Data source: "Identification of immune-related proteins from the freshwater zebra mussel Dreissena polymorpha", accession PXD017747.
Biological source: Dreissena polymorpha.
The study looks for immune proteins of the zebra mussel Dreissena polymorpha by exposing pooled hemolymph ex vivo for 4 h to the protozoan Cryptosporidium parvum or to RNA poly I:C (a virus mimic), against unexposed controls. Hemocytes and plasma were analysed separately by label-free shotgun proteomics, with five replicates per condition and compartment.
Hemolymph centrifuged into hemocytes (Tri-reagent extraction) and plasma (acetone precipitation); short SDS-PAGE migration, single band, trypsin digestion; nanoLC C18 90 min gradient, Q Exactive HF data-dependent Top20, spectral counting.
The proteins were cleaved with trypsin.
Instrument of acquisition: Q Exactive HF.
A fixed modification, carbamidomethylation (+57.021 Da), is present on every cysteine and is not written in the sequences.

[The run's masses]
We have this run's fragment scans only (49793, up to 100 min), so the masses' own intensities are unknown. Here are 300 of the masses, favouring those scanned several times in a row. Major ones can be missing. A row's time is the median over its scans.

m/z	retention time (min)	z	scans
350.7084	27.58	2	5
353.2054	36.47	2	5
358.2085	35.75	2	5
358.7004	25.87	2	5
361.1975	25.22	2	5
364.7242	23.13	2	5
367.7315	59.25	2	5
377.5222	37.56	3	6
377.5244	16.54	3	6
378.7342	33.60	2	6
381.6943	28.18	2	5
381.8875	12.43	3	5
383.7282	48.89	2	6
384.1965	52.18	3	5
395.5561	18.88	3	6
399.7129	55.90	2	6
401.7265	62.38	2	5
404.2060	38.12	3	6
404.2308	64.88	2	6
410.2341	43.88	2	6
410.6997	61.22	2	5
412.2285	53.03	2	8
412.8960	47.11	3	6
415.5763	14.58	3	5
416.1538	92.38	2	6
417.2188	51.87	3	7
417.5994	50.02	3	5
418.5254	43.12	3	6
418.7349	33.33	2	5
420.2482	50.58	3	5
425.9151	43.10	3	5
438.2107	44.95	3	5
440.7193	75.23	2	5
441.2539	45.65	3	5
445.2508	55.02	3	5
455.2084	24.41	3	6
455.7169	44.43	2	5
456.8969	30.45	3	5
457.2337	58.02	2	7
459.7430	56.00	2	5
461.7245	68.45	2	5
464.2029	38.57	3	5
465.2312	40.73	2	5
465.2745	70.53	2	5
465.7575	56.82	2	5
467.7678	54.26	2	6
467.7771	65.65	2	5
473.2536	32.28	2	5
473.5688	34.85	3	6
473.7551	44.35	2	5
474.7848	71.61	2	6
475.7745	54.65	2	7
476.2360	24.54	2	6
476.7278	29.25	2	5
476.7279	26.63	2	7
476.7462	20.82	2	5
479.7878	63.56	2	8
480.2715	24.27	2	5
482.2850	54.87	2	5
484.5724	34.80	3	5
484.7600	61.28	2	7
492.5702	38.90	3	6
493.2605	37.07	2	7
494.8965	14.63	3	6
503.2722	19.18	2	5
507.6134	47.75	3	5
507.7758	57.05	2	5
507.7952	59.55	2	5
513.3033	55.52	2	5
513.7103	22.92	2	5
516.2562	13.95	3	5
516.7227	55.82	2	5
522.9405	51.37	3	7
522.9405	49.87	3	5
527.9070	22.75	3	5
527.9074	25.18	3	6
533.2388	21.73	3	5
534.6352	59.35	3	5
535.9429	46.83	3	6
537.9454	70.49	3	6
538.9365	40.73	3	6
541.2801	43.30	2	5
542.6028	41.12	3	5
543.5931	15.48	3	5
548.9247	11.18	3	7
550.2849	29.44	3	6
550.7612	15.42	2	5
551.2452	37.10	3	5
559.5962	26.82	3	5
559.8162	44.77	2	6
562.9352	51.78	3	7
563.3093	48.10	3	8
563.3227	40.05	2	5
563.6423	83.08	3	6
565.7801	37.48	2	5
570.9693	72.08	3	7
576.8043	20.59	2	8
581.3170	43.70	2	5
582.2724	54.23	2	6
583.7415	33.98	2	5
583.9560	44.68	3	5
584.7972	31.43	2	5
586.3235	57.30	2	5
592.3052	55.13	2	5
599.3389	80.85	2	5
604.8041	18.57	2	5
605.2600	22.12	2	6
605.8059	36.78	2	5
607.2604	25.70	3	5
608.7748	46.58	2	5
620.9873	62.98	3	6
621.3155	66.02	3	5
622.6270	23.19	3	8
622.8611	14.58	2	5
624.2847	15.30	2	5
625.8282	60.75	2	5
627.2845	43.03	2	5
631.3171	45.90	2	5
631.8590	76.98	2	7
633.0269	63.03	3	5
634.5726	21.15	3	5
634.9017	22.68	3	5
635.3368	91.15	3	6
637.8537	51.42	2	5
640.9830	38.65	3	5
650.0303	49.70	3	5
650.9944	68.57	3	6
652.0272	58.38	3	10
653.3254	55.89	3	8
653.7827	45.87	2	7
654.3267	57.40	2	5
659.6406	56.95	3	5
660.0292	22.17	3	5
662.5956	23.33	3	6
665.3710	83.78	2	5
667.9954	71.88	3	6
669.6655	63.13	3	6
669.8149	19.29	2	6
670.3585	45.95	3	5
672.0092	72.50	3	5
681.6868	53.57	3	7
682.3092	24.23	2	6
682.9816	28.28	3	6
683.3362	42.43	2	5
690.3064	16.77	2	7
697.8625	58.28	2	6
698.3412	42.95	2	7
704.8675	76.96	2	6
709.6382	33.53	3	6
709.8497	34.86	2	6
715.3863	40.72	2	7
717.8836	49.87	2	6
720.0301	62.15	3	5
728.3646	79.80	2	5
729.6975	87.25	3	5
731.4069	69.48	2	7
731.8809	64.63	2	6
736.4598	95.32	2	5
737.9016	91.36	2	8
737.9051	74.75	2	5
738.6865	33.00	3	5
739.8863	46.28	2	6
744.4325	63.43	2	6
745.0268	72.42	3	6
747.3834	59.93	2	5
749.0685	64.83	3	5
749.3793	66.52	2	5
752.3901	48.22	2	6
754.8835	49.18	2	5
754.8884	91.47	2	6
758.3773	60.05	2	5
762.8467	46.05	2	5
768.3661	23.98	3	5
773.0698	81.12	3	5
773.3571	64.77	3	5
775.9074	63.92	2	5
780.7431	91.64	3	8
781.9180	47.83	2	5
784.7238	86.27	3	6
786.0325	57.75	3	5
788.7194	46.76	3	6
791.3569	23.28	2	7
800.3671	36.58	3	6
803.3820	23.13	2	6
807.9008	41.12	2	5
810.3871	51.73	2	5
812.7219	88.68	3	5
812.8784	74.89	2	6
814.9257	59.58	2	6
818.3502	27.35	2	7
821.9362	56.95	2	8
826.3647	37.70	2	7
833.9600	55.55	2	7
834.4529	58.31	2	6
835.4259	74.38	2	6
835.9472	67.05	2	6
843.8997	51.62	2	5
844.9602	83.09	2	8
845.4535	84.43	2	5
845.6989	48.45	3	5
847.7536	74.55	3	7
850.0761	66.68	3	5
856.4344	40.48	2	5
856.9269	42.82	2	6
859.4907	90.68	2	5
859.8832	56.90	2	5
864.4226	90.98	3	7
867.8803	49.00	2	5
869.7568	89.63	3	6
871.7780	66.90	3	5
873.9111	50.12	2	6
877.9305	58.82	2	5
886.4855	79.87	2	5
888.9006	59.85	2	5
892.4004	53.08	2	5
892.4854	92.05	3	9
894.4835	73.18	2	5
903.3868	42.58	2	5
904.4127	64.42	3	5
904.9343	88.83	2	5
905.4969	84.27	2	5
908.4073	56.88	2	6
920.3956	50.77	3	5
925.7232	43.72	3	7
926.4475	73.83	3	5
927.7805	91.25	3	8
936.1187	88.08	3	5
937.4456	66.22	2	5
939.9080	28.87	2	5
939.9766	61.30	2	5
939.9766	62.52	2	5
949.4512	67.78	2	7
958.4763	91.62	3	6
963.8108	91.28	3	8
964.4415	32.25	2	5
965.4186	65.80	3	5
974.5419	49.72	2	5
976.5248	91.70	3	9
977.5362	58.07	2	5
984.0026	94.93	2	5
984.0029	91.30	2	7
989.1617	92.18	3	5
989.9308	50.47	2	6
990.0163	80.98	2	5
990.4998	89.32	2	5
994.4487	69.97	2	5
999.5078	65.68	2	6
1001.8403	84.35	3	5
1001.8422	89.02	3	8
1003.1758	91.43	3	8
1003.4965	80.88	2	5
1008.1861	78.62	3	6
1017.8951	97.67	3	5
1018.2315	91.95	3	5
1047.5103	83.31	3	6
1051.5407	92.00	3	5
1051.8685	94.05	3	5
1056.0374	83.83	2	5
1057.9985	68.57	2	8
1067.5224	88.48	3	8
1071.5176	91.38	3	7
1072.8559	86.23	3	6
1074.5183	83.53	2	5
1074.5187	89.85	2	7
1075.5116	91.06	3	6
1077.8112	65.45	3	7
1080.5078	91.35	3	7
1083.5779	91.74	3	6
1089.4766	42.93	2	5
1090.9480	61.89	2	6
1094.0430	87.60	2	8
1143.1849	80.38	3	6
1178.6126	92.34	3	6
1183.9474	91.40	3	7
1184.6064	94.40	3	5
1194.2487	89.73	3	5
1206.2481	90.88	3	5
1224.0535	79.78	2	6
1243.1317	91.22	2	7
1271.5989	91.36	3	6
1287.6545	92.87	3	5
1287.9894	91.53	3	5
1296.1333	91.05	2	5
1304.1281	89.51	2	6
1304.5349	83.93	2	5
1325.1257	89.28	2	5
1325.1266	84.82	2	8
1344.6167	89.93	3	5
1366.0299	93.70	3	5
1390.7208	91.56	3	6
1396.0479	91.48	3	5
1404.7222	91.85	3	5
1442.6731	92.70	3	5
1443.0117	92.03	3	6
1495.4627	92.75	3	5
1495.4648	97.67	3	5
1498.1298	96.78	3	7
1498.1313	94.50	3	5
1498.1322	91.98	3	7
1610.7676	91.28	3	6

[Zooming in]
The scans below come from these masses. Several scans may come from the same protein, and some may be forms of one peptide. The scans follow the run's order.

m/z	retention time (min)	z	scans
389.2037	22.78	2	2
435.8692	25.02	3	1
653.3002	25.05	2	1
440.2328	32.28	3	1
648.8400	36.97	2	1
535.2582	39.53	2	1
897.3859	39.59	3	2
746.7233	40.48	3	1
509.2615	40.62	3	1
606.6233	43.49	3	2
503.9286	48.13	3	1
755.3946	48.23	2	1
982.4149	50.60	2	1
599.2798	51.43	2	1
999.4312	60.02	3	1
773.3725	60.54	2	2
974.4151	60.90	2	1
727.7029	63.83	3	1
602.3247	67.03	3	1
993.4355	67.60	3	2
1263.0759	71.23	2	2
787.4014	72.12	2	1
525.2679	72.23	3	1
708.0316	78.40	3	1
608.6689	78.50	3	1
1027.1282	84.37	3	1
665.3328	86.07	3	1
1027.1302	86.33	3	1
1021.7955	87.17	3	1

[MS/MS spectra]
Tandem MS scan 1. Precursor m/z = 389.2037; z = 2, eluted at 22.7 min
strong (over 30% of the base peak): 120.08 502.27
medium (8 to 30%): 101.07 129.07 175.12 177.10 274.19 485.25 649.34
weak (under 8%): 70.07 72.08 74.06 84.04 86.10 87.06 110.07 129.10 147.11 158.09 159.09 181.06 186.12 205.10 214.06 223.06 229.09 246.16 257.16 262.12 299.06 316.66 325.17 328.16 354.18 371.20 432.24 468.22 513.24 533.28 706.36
Marked peaks:
y1 +R: 175.12
y2 +V: 274.19
y4 +NN: 502.27
y5 +F: 649.34
y5(2+): 325.17
y6 +G: 706.36
b2 +AG: 129.07
y1-NH3: 158.09
y2-NH3: 257.16
y3-NH3: 371.20
y4-NH3: 485.25
y5-NH3(2+): 316.66
a2: 101.07
int. GF-CO: 177.10
int. GF: 205.10
int. NN: 229.09
int. FN: 262.12
int. NNV: 328.16
Imm-V: 72.08
Imm-N: 87.06
Imm-F: 120.08
Candidate: AGFNNVR
Certainty: 98%

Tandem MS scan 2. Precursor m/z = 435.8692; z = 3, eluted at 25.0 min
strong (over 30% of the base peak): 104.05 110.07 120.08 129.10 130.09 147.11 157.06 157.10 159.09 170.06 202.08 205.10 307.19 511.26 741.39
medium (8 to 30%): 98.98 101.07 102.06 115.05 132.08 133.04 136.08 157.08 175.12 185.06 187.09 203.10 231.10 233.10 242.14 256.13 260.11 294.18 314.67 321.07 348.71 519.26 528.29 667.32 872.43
Marked peaks:
y1 +K: 147.11
y6: 741.39
y7 +M: 872.43
b2 +SN: 202.08
y1-H2O: 129.10
y1-NH3: 130.09
b2-NH3: 185.06
Imm-E: 102.06
Imm-M: 104.05
Imm-H: 110.07
Candidate: SNTMMTENHLK
Certainty: 90%

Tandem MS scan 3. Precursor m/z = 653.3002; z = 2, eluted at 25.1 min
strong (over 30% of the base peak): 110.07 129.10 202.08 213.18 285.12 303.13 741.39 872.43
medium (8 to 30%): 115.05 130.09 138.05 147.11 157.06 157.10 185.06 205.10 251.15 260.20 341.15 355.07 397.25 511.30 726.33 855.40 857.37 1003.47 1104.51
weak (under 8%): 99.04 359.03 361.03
Same neutral mass as scan 2, at another charge and at about the same time. Shared peaks include that scan's b2, y1, y6 and y7.
Marked peaks:
y1 +K: 147.11
y2 +L: 260.20
y3 +H: 397.25
y4 +N: 511.30
y6 +TE: 741.39
y7 +M: 872.43
y8 +M: 1003.47
y9 +T: 1104.51
b2 +SN: 202.08
b3 +T: 303.13
y1-H2O: 129.10
y1-NH3: 130.09
y7-NH3: 855.40
b2-NH3: 185.06
b3-H2O: 285.12
int. HL: 251.15
Imm-H: 110.07
Candidate: SNTMMTENHLK
Certainty: 99%

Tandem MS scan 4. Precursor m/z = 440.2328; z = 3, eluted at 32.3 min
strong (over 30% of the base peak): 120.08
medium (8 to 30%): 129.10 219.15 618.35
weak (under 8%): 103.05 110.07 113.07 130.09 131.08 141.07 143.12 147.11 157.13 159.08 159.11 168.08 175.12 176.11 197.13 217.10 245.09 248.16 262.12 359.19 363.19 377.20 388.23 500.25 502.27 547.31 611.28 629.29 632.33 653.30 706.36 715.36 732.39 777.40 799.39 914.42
Compared with scan 1, this peptide measures about 541.28 Da heavier. Recurring here: that scan's y1, y4 and y6.
Marked peaks:
y1 +R: 175.12
y3 +NV: 388.23
y4 +N: 502.27
y6 +GF: 706.36
y7 +A: 777.40
b2-H2O: 168.08
int. FN: 262.12
Imm-F: 120.08
Candidate: QGLDKAGFNNVR
Certainty: 90%
Likely interfering peptide: FVGTDGIEHTDK/3 at m/z 440.21, with y1 147.11, y3 363.19, y4 500.25, y5 629.29, y7 799.39, y8 914.42

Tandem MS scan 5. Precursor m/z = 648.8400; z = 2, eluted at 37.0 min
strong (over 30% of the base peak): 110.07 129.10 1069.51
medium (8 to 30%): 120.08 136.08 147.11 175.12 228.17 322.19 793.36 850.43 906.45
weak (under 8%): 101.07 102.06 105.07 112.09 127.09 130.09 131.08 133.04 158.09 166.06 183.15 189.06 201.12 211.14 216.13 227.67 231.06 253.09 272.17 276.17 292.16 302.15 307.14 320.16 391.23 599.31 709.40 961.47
Marked peaks:
y1 +R: 175.12
y2 +F: 322.19
y6: 793.36
y7 +L: 906.45
y8 +Y: 1069.51
y9(2+) +K: 599.31
b2 +VK: 228.17
b3 +Y: 391.23
y1-NH3: 158.09
b2-NH3: 211.14
Imm-Q: 101.07
Imm-R-NH3: 112.09
Imm-F: 120.08
Imm-Y: 136.08
Candidate: VKYLNQNDFR
Certainty: 99%

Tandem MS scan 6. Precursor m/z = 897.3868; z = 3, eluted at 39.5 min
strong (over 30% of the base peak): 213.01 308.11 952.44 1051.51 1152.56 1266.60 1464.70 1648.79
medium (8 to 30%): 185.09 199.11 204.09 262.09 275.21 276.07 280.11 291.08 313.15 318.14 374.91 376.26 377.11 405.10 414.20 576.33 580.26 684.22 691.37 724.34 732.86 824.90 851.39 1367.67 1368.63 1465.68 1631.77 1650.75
Marked peaks:
y2 +KK: 275.21
y3 +T: 376.26
y5 +AE: 576.33
y6 +D: 691.37
y7 +C: 851.39
y8 +T: 952.44
y9 +V: 1051.51
y10 +T: 1152.56
y11 +N: 1266.60
y12 +T: 1367.67
y13 +P: 1464.70
y13(2+): 732.86
y15 +PS: 1648.79
y15(2+): 824.90
b2 +FC: 308.11
b5 +TCD: 684.22
y13-NH3(2+): 724.34
y15-NH3: 1631.77
a2: 280.11
int. PS: 185.09
int. TP: 199.11
int. CT: 262.09
int. CD: 276.07
int. PTN: 313.15
int. TCD: 377.11
int. QTPS: 414.20
Candidate: FCTCDEQTPSPTNTVTCDAETKK
Certainty: 99%

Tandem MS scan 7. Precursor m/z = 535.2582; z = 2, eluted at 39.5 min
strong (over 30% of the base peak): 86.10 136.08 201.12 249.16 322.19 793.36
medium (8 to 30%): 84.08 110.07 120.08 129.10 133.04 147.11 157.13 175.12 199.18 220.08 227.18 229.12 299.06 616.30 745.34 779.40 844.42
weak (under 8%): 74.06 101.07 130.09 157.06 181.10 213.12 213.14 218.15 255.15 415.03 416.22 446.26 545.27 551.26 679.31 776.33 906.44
Relative to scan 5, this peptide measures about 227.16 Da lighter. The peaks in common include that scan's y1, y2, y6 and y7.
Marked peaks:
y1 +R: 175.12
y2 +F: 322.19
y4 +ND: 551.26
y5 +Q: 679.31
y6 +N: 793.36
y7 +L: 906.44
y6-NH3: 776.33
a2: 249.16
Imm-L/I: 86.10
Imm-Q: 101.07
Imm-F: 120.08
Imm-Y: 136.08
Candidate: YLNQNDFR
Certainty: 99%
Likely interfering peptide: LLVEAEGSPR/2 at m/z 535.80, with b2 227.18, y4 416.22, y5 545.27, y6 616.30, y7 745.34, y8 844.42

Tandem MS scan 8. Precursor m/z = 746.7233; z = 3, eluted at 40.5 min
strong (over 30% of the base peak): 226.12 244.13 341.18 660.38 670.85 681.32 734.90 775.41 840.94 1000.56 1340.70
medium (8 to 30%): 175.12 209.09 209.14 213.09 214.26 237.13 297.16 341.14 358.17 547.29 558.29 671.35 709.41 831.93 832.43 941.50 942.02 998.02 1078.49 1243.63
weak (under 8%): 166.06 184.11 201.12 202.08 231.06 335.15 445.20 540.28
Marked peaks:
y1 +R: 175.12
y2 +C: 335.15
y4 +VL: 547.29
y5 +I: 660.38
y6 +D: 775.41
y8 +PK: 1000.56
y10 +NE: 1243.63
y11 +P: 1340.70
y11(2+): 670.85
y12(2+) +K: 734.90
y14(2+) +PD: 840.94
y17(2+) +NSL: 998.02
b2 +DK: 244.13
b3 +N: 358.17
b4 +S: 445.20
b5 +L: 558.29
y14-H2O(2+): 831.93
y14-NH3(2+): 832.43
b2-H2O: 226.12
b3-NH3: 341.14
b5-H2O: 540.28
int. SL: 201.12
int. NS: 202.08
int. PD: 213.09
int. PDK: 341.18
int. PDKPNE: 681.32
Candidate: DKNSLPDKPNEPKDIVLCR
Certainty: 99%

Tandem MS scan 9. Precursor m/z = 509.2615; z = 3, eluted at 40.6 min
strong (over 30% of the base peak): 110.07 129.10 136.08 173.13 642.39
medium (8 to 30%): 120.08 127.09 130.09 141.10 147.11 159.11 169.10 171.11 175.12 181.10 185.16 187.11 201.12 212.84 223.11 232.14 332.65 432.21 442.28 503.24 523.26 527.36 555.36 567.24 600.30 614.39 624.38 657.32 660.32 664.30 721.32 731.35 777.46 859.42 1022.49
Marked peaks:
y1 +K: 147.11
y5: 567.24
y6 +P: 664.30
y6(2+): 332.65
y7 +G: 721.32
b4: 442.28
b5 +L: 555.36
b6 +S: 642.39
y1-H2O: 129.10
y1-NH3: 130.09
y4-CH4SO: 432.21
y5-CH4SO: 503.24
y6-CH4SO: 600.30
y7-CH4SO: 657.32
b6-H2O: 624.38
a5: 527.36
a6: 614.39
Imm-Y: 136.08
Candidate: RATLLSYGPADSM(ox)K
Certainty: 99%

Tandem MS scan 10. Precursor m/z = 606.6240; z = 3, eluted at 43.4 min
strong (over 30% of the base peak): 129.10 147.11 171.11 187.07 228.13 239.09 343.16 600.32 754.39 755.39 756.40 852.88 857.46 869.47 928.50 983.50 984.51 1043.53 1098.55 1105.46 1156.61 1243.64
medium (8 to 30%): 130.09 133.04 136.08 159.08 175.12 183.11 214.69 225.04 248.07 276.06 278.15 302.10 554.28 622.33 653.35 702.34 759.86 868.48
Marked peaks:
y1 +K: 147.11
y2 +M: 278.15
y5 +PPQ: 600.32
y7 +TR: 857.46
y8 +A: 928.50
y9 +D: 1043.53
y10 +L: 1156.61
y11 +S: 1243.64
y11(2+): 622.33
y12(2+) +C: 702.34
y13(2+) +D: 759.86
y15(2+) +GE: 852.88
b2 +IG: 171.11
y1-H2O: 129.10
y1-NH3: 130.09
int. GED: 302.10
Imm-C(cam): 133.04
Candidate: IGEDCSLDATRPPQMK
Certainty: 99%

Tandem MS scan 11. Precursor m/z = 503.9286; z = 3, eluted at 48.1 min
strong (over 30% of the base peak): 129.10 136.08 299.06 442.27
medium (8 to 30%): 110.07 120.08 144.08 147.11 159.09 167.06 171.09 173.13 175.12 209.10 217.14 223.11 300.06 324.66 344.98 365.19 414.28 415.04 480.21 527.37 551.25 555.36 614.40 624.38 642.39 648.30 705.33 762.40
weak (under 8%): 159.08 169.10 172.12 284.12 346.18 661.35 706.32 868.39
Against scan 9, the neutral mass is about 16.00 Da lighter. Shared peaks include scan 9's b4, b5, b6 and y1. Shifted by that mass, divided by the ion's charge: that scan's y5 to 551.25, y6 to 648.30, y6(2+) to 324.66, y7 to 705.33.
Marked peaks:
y1 +K: 147.11
y3 +SM: 365.19
y4 +D: 480.21
y5 +A: 551.25
y6 +P: 648.30
y6(2+): 324.66
y7 +G: 705.33
y8 +Y: 868.39
b4: 442.27
b5 +L: 555.36
b6 +S: 642.39
y1-H2O: 129.10
b6-H2O: 624.38
a4: 414.28
a5: 527.37
a6: 614.40
int. PA: 169.10
int. PAD: 284.12
Imm-Y: 136.08
Candidate: RATLLSYGPADSMK
Certainty: 99%

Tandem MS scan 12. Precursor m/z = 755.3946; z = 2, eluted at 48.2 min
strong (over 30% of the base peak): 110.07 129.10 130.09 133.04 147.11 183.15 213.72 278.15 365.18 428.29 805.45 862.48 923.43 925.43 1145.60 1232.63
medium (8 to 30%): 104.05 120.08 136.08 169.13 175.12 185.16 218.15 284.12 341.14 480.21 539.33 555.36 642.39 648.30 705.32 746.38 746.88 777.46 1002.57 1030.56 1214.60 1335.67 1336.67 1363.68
Same neutral mass as scan 11, at another charge and at about the same time. The peaks in common include that scan's b5, b6, y1, y3, y4, y6 and y7.
Marked peaks:
y1 +K: 147.11
y2 +M: 278.15
y3 +S: 365.18
y4 +D: 480.21
y6 +PA: 648.30
y7 +G: 705.32
b5: 555.36
b6 +S: 642.39
b7 +Y: 805.45
b8 +G: 862.48
b10 +PA: 1030.56
b11 +D: 1145.60
b12 +S: 1232.63
b13 +M: 1363.68
y1-H2O: 129.10
y1-NH3: 130.09
y13-H2O: 1335.67
b12-H2O: 1214.60
a7: 777.46
a10: 1002.57
p-H2O(2+): 746.38
p-NH3(2+): 746.88
int. PAD: 284.12
int. GPAD: 341.14
Imm-M: 104.05
Imm-Y: 136.08
y13-H2O isotope: 1336.67
Candidate: RATLLSYGPADSMK
Certainty: 90%

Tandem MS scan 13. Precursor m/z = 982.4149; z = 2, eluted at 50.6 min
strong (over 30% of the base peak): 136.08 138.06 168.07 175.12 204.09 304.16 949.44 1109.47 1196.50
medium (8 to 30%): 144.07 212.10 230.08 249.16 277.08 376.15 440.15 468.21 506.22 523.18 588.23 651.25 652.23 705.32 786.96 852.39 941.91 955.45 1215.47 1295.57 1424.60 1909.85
Marked peaks:
y1 +R: 175.12
y2 +E: 304.16
y4 +SD: 506.22
y6 +AQ: 705.32
y7 +F: 852.39
y8 +P: 949.44
y9 +C: 1109.47
y10 +S: 1196.50
y11 +V: 1295.57
y12 +E: 1424.60
b2-H2O: 212.10
b3-NH3: 376.15
b4-NH3: 523.18
b5-H2O: 651.25
b5-NH3: 652.23
int. M(ox)E: 277.08
int. YM(ox)E: 440.15
Imm-Y: 136.08
Candidate: QTYM(ox)EVSCPFAQSDER
Certainty: 99%

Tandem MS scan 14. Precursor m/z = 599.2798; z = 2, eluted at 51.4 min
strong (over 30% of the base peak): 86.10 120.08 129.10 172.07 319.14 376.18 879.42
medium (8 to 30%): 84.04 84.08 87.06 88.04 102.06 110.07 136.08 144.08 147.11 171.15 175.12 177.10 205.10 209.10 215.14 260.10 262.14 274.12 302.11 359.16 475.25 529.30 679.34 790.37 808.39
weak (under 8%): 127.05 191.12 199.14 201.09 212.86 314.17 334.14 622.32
Marked peaks:
y1 +K: 147.11
y2 +D: 262.14
y3 +N: 376.18
y4 +V: 475.25
y5 +F: 622.32
y6 +G: 679.34
y7 +E: 808.39
y8 +A: 879.42
b2 +NG: 172.07
b3 +F: 319.14
y1-H2O: 129.10
y3-NH3: 359.16
y7-H2O: 790.37
b3-NH3: 302.11
a1: 87.06
a2: 144.08
int. GF-CO: 177.10
int. AE: 201.09
int. GF: 205.10
int. EGF: 334.14
Imm-E-H2O: 84.04
Imm-K-NH3: 84.08
Imm-D: 88.04
Imm-E: 102.06
Imm-F: 120.08
Candidate: NGFAEGFVNDK
Certainty: 99%

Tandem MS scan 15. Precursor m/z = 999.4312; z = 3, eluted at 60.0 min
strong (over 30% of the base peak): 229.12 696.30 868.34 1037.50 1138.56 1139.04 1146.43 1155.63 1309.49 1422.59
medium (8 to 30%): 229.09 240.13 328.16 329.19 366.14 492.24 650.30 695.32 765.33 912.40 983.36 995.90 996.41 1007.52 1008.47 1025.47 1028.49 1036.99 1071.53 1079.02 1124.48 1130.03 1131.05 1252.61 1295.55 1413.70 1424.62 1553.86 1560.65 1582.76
Marked peaks:
y7: 868.34
y8 +D: 983.36
y9 +Y: 1146.43
y10 +Y: 1309.49
y11 +I: 1422.59
y17(2+): 995.90
b2 +VE: 229.12
y17(2+) isotope: 996.41
Candidate: VEIGGGSM(ox)SGIGSEASHIYYDGDENYDR selected as M+2
Certainty: 90%

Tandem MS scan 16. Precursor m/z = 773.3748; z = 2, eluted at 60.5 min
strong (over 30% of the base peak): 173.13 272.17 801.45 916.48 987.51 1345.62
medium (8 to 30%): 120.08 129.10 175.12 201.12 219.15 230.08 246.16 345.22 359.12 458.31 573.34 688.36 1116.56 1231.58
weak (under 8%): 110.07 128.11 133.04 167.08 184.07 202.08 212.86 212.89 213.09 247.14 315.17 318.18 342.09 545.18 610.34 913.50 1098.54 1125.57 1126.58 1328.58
Marked peaks:
y1 +R: 175.12
y2 +A: 246.16
y3 +V: 345.22
y4 +I: 458.31
y5 +D: 573.34
y6 +D: 688.36
y7 +I: 801.45
y8 +D: 916.48
y9 +A: 987.51
y10 +E: 1116.56
y11 +D: 1231.58
y12 +N: 1345.62
b2 +TV: 201.12
b3 +N: 315.17
y10-H2O: 1098.54
a2: 173.13
int. ND-CO: 202.08
int. ND: 230.08
int. NDE: 359.12
Candidate: TVNDEADIDDIVAR
Certainty: 99%

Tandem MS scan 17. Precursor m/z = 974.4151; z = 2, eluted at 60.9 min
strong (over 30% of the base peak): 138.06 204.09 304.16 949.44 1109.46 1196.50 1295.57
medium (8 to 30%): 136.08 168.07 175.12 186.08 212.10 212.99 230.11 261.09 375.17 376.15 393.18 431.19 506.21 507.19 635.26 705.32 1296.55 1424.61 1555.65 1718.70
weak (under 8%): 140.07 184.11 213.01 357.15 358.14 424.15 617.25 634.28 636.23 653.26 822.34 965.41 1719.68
Against scan 13, this peptide measures about 16.00 Da lighter. Recurring here: scan 13's y1, y2, y6, y8, y9, y10, y11 and y12.
Marked peaks:
y1 +R: 175.12
y2 +E: 304.16
y5 +QSD: 634.28
y6 +A: 705.32
y8 +PF: 949.44
y9 +C: 1109.46
y10 +S: 1196.50
y11 +V: 1295.57
y12 +E: 1424.61
y13 +M: 1555.65
y14 +Y: 1718.70
b2 +QT: 230.11
b3 +Y: 393.18
b5 +ME: 653.26
y5-NH3: 617.25
b2-H2O: 212.10
b3-H2O: 375.17
b3-NH3: 376.15
b4-H2O: 506.21
b4-NH3: 507.19
b5-NH3: 636.23
b11-H2O: 1296.55
p-H2O(2+): 965.41
int. ME: 261.09
int. YME: 424.15
Imm-Y: 136.08
Candidate: QTYMEVSCPFAQSDER
Certainty: 99%

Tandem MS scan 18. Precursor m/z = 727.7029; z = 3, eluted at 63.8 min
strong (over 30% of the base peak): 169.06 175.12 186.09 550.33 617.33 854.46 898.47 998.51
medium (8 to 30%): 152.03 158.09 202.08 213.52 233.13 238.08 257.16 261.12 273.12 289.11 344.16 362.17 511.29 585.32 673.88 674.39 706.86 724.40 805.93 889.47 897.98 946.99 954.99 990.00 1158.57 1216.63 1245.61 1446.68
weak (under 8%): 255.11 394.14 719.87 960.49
Marked peaks:
y1 +R: 175.12
y4 +YIV: 550.33
y8(2+): 511.29
y10(2+) +PD: 617.33
y11(2+) +L: 673.88
y12(2+) +T: 724.40
y13(2+) +Y: 805.93
y14(2+) +P: 854.46
y15(2+) +S: 897.98
y16(2+) +N: 954.99
y17(2+) +S: 998.51
b2 +GQ: 186.09
b3 +S: 273.12
y2-NH3: 257.16
y10-NH3: 1216.63
y17-NH3(2+): 990.00
b2-NH3: 169.06
b3-H2O: 255.11
a2: 158.09
int. SN: 202.08
int. PY-CO: 233.13
int. PY: 261.12
int. SNS: 289.11
int. PYT-H2O: 344.16
int. PYT: 362.17
y15(2+) isotope: 898.47
Candidate: GQSNSPYTLPDRTVDYIVR
Certainty: 99%

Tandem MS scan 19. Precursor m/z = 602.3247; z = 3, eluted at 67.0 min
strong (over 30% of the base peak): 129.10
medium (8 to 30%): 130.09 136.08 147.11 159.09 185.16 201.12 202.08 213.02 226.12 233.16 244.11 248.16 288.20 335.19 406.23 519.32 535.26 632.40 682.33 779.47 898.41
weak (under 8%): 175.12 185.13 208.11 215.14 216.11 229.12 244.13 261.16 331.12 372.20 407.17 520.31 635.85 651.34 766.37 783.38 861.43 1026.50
Marked peaks:
y1 +K: 147.11
y2 +T: 248.16
y3 +S: 335.19
y4 +A: 406.23
y5 +L: 519.32
y6 +I: 632.40
y7 +F: 779.47
y11(2+): 635.85
b3 +KGW: 372.20
b4 +Y: 535.26
b5 +F: 682.33
b6 +T: 783.38
b7 +D: 898.41
b8 +K: 1026.50
y1-H2O: 129.10
y1-NH3: 130.09
int. LA: 185.13
int. GW-CO: 216.11
int. FI-CO: 233.16
int. GW: 244.11
int. DK: 244.13
int. FI: 261.16
int. GWY: 407.17
Imm-Y: 136.08
Candidate: KGWYFTDKFILASTK
Certainty: 99%

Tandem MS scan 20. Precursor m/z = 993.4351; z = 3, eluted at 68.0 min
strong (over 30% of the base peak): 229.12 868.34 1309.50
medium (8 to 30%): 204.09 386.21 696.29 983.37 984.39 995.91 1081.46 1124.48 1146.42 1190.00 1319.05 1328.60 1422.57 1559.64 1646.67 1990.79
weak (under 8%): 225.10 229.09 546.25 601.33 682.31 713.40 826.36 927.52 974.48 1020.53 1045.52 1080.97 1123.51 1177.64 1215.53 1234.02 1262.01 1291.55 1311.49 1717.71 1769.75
Marked peaks:
y5: 696.29
y7 +GD: 868.34
y8 +D: 983.37
y9 +Y: 1146.42
y10 +Y: 1309.50
y11 +I: 1422.57
y12 +H: 1559.64
y13 +S: 1646.67
y14 +A: 1717.71
y17 +GSE: 1990.79
y17(2+): 995.91
y19(2+) +GI: 1080.97
y20(2+) +S: 1124.48
y21(2+) +M: 1190.00
y23(2+) +GS: 1262.01
y25(2+) +GG: 1319.05
b2 +VE: 229.12
int. SH: 225.10
y19(2+) isotope: 1081.46
Candidate: VEIGGGSMSGIGSEASHIYYDGDENYDR
Certainty: 99%

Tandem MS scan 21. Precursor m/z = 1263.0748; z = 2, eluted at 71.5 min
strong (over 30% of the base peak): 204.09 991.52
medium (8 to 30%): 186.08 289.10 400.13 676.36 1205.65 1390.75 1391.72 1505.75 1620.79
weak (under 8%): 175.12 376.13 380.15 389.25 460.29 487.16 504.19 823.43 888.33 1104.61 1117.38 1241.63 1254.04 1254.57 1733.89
Marked peaks: none made
Candidate: unassigned

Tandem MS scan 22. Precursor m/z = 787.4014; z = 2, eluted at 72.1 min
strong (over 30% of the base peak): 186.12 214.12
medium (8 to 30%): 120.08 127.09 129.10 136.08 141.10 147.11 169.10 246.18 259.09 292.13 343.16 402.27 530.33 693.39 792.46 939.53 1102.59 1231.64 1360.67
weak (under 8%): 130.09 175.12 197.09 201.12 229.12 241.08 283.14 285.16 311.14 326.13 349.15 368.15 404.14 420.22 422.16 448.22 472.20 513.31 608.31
Marked peaks:
y1 +K: 147.11
y2 +V: 246.18
y4 +GV: 402.27
y5 +Q: 530.33
y6 +Y: 693.39
y7 +V: 792.46
y8 +F: 939.53
y9 +Y: 1102.59
y10 +E: 1231.64
y11 +E: 1360.67
b2 +NV: 214.12
b3 +E: 343.16
b4 +E: 472.20
y1-H2O: 129.10
y1-NH3: 130.09
y5-NH3: 513.31
b2-NH3: 197.09
b3-NH3: 326.13
a2: 186.12
int. VE-CO: 201.12
int. VE: 229.12
int. EE-H2O: 241.08
int. EE: 259.09
int. YF-CO: 283.14
int. QGV: 285.16
int. YQ: 292.13
int. YF: 311.14
int. YQG: 349.15
int. EEY-H2O: 404.14
int. EEY: 422.16
int. VYQG: 448.22
Imm-F: 120.08
Imm-Y: 136.08
Candidate: NVEEYFVYQGVVK
Certainty: 99%

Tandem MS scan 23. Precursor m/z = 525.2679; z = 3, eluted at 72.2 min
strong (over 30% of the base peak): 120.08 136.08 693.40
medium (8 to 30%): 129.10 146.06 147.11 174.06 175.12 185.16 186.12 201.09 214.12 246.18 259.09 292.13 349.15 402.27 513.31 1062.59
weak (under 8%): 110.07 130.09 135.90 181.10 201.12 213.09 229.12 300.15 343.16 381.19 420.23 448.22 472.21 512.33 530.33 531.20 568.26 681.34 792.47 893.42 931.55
The same neutral mass as scan 22, in a different charge state and at about the same time. Recurring here: scan 22's b3, b4, y1, y2, y4, y5, y6 and y7.
Marked peaks:
y1 +K: 147.11
y2 +V: 246.18
y4 +GV: 402.27
y5 +Q: 530.33
y6 +Y: 693.40
y7 +V: 792.47
b2 +NV: 214.12
b3 +E: 343.16
b4 +E: 472.21
y1-H2O: 129.10
y1-NH3: 130.09
y5-NH3: 513.31
a2: 186.12
int. VE-CO: 201.12
int. VE: 229.12
int. EE: 259.09
int. YQ: 292.13
int. YQG: 349.15
Imm-F: 120.08
Imm-Y: 136.08
Candidate: NVEEYFVYQGVVK
Certainty: 99%

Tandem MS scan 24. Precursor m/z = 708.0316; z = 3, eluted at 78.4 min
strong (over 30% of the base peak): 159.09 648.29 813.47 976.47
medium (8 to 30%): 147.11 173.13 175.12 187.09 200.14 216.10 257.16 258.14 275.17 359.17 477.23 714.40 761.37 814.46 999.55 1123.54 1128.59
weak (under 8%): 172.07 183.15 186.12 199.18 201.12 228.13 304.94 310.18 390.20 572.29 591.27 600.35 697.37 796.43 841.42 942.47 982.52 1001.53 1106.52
Marked peaks:
y1 +K: 147.11
y2 +Q: 275.17
y3 +D: 390.20
y4 +S: 477.23
y5 +N: 591.27
y6 +G: 648.29
y7 +I: 761.37
y9 +SQ: 976.47
y10 +F: 1123.54
b5: 600.35
b6 +N: 714.40
b7 +V: 813.47
b8 +W: 999.55
y2-H2O: 257.16
y2-NH3: 258.14
y3-NH3(2+): 187.09
y10-NH3: 1106.52
b6-NH3: 697.37
b7-NH3: 796.43
b8-NH3: 982.52
b9-H2O: 1128.59
int. GN: 172.07
int. IN-CO: 200.14
int. SQ: 216.10
int. IN: 228.13
int. INM: 359.17
Imm-W: 159.09
Candidate: KINMLNVWFSQIGNSDQK
Certainty: 99%

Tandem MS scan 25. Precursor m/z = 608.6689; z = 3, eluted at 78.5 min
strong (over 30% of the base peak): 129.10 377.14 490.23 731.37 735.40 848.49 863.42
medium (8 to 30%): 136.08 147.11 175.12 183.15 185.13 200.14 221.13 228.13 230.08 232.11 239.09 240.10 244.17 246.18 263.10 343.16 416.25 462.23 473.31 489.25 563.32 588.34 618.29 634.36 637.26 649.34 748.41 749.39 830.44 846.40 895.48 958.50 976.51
Marked peaks:
y1 +K: 147.11
y2 +V: 246.18
y4 +NL: 473.31
y5 +D: 588.34
y6 +F: 735.40
y7 +I: 848.49
b4: 416.25
b5 +F: 563.32
b6 +A: 634.36
b8 +DN: 863.42
b9 +L: 976.51
y1-H2O: 129.10
b7-H2O: 731.37
b8-NH3: 846.40
b9-H2O: 958.50
b15-H2O(2+): 830.44
int. NL-CO: 200.14
int. NL: 228.13
int. DN: 230.08
int. FD: 263.10
int. DNL: 343.16
int. FDN: 377.14
int. IFDN: 490.23
Candidate: KTSVFADNLIFDNLVK
Certainty: 99%

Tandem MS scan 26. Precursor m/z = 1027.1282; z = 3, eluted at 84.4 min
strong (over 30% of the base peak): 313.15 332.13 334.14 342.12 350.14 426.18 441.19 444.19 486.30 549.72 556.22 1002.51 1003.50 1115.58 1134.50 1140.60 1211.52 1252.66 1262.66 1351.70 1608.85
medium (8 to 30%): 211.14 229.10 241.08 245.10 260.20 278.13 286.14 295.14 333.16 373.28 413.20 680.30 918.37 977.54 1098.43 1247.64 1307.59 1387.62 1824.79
Marked peaks:
y3 +M(ox)PS: 350.14
b2 +MP: 229.10
b4 +SQ: 444.19
b23(2+): 1134.50
y3-CH4SO: 286.14
y3-H2O: 332.13
b4-H2O: 426.18
b26-NH3(2+): 1307.59
int. PSQ-H2O: 295.14
int. PSQ: 313.15
int. SVM(ox): 334.14
Candidate: MPSQPASGFAAFGTAGFGHADFDYISVM(ox)PS
Certainty: 60%

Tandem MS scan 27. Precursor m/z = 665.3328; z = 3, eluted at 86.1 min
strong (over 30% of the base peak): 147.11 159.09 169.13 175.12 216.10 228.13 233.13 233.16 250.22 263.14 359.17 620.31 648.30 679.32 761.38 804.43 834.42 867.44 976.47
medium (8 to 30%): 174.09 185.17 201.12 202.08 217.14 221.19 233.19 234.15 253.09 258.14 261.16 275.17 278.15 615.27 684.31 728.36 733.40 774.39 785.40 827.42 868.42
Relative to scan 24, this peptide measures about 128.10 Da lighter. The peaks in common include that scan's y1, y2, y6, y7 and y9.
Marked peaks:
y1 +K: 147.11
y2 +Q: 275.17
y6: 648.30
y7 +I: 761.38
y9 +SQ: 976.47
b2 +IN: 228.13
b3 +M: 359.17
y2-NH3: 258.14
Imm-W: 159.09
Candidate: INMLNVWFSQIGNSDQK
Certainty: 90%

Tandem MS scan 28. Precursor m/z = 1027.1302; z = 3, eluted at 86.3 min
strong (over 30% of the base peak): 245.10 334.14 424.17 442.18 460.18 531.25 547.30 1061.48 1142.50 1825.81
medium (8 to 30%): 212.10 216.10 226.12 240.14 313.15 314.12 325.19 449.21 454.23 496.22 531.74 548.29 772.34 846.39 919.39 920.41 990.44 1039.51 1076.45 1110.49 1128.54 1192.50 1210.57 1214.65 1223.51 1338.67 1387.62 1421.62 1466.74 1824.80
Marked peaks:
y3 +MPS: 334.14
b2 +M(ox)P: 245.10
b8: 772.34
b9 +F: 919.39
b10 +A: 990.44
b11 +A: 1061.48
b23(2+): 1142.50
b3-H2O: 314.12
b4-H2O: 442.18
int. ASG: 216.10
int. PSQ: 313.15
Candidate: M(ox)PSQPASGFAAFGTAGFGHADFDYISVMPS
Certainty: 90%

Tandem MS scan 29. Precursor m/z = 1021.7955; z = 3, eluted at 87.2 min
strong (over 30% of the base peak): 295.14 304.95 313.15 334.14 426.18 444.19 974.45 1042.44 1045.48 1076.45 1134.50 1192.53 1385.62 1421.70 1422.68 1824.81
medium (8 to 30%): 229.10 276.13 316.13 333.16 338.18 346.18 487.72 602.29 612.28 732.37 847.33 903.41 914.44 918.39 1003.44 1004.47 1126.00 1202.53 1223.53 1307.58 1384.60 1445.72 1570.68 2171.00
Relative to scan 28, the neutral mass is about 16.00 Da lighter. Shared peaks include that scan's y3. Moved by the same mass, divided by the ion's charge: scan 28's b2 to 229.10, b9 to 903.41, b10 to 974.45, b11 to 1045.48, b23(2+) to 1134.50.
Marked peaks:
y3 +MPS: 334.14
b2 +MP: 229.10
b3 +S: 316.13
b4 +Q: 444.19
b6 +PA: 612.28
b9 +SGF: 903.41
b10 +A: 974.45
b11 +A: 1045.48
b12 +F: 1192.53
b21(2+): 1003.44
b23(2+) +FD: 1134.50
b4-H2O: 426.18
b23-NH3(2+): 1126.00
b26-NH3(2+): 1307.58
int. GFA: 276.13
int. PSQ-H2O: 295.14
int. PSQ: 313.15
Candidate: MPSQPASGFAAFGTAGFGHADFDYISVMPS
Certainty: 90%

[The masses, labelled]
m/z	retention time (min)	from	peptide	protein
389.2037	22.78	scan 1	AGFNNVR	galactosylceramidase (A0A9D4IUG5)
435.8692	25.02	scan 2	SNTMMTENHLK	VWFD domain-containing protein (A0A9D4HTT9)
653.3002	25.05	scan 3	SNTMMTENHLK	VWFD domain-containing protein (A0A9D4HTT9)
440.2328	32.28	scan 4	QGLDKAGFNNVR	galactosylceramidase (A0A9D4IUG5)
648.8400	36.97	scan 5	VKYLNQNDFR	VWFD domain-containing protein (A0A9D4HTT9)
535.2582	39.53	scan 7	YLNQNDFR	VWFD domain-containing protein (A0A9D4HTT9)
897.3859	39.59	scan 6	FCTCDEQTPSPTNTVTCDAETKK	VWFD domain-containing protein (A0A9D4HTT9)
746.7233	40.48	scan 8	DKNSLPDKPNEPKDIVLCR	VWFD domain-containing protein (A0A9D4HTT9)
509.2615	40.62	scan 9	RATLLSYGPADSM(ox)K	galactosylceramidase (A0A9D4IUG5)
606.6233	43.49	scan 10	IGEDCSLDATRPPQMK	VWFD domain-containing protein (A0A9D4HTT9)
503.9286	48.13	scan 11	RATLLSYGPADSMK	galactosylceramidase (A0A9D4IUG5)
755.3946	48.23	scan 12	RATLLSYGPADSMK	galactosylceramidase (A0A9D4IUG5)
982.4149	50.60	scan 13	QTYM(ox)EVSCPFAQSDER	VWFD domain-containing protein (A0A9D4HTT9)
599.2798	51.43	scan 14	NGFAEGFVNDK	galactosylceramidase (A0A9D4IUG5)
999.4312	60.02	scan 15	VEIGGGSM(ox)SGIGSEASHIYYDGDENYDR selected as M+2	galactosylceramidase (A0A9D4IUG5)
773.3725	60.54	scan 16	TVNDEADIDDIVAR	VWFD domain-containing protein (A0A9D4HTT9)
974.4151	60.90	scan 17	QTYMEVSCPFAQSDER	VWFD domain-containing protein (A0A9D4HTT9)
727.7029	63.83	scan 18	GQSNSPYTLPDRTVDYIVR	galactosylceramidase (A0A9D4IUG5)
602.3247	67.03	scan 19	KGWYFTDKFILASTK	VWFD domain-containing protein (A0A9D4HTT9)
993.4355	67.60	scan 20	VEIGGGSMSGIGSEASHIYYDGDENYDR	galactosylceramidase (A0A9D4IUG5)
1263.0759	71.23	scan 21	unknown	-
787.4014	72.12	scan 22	NVEEYFVYQGVVK	galactosylceramidase (A0A9D4IUG5)
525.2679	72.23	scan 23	NVEEYFVYQGVVK	galactosylceramidase (A0A9D4IUG5)
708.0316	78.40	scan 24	KINMLNVWFSQIGNSDQK	galactosylceramidase (A0A9D4IUG5)
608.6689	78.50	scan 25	KTSVFADNLIFDNLVK	VWFD domain-containing protein (A0A9D4HTT9)
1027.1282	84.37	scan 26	MPSQPASGFAAFGTAGFGHADFDYISVM(ox)PS (uncertain)	galactosylceramidase (A0A9D4IUG5), if the peptide is right
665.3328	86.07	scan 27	INMLNVWFSQIGNSDQK	galactosylceramidase (A0A9D4IUG5)
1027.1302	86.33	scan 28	M(ox)PSQPASGFAAFGTAGFGHADFDYISVMPS	galactosylceramidase (A0A9D4IUG5)
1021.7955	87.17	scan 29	MPSQPASGFAAFGTAGFGHADFDYISVMPS	galactosylceramidase (A0A9D4IUG5)

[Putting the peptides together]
- Scans 1, 4, 9, 11, 12, 14, 15, 18, 20, 22, 23, 24, 27, 28 and 29: 10 peptides of galactosylceramidase (DPMN_165280, A0A9D4IUG5). These scans cover residues 75-102, 135-153, 187-198, 405-435, 600-613, 626-636 and 643-672 of its 672 residues. Scan 26 may belong here too.
- Scans 2, 3, 5, 6, 7, 8, 10, 13, 16, 17, 19 and 25: 10 peptides of VWFD domain-containing protein (DPMN_056666, A0A9D4HTT9). These scans cover residues 55-69, 82-100, 210-230, 595-617, 815-830, 847-862 and 889-918 of its 1013 residues.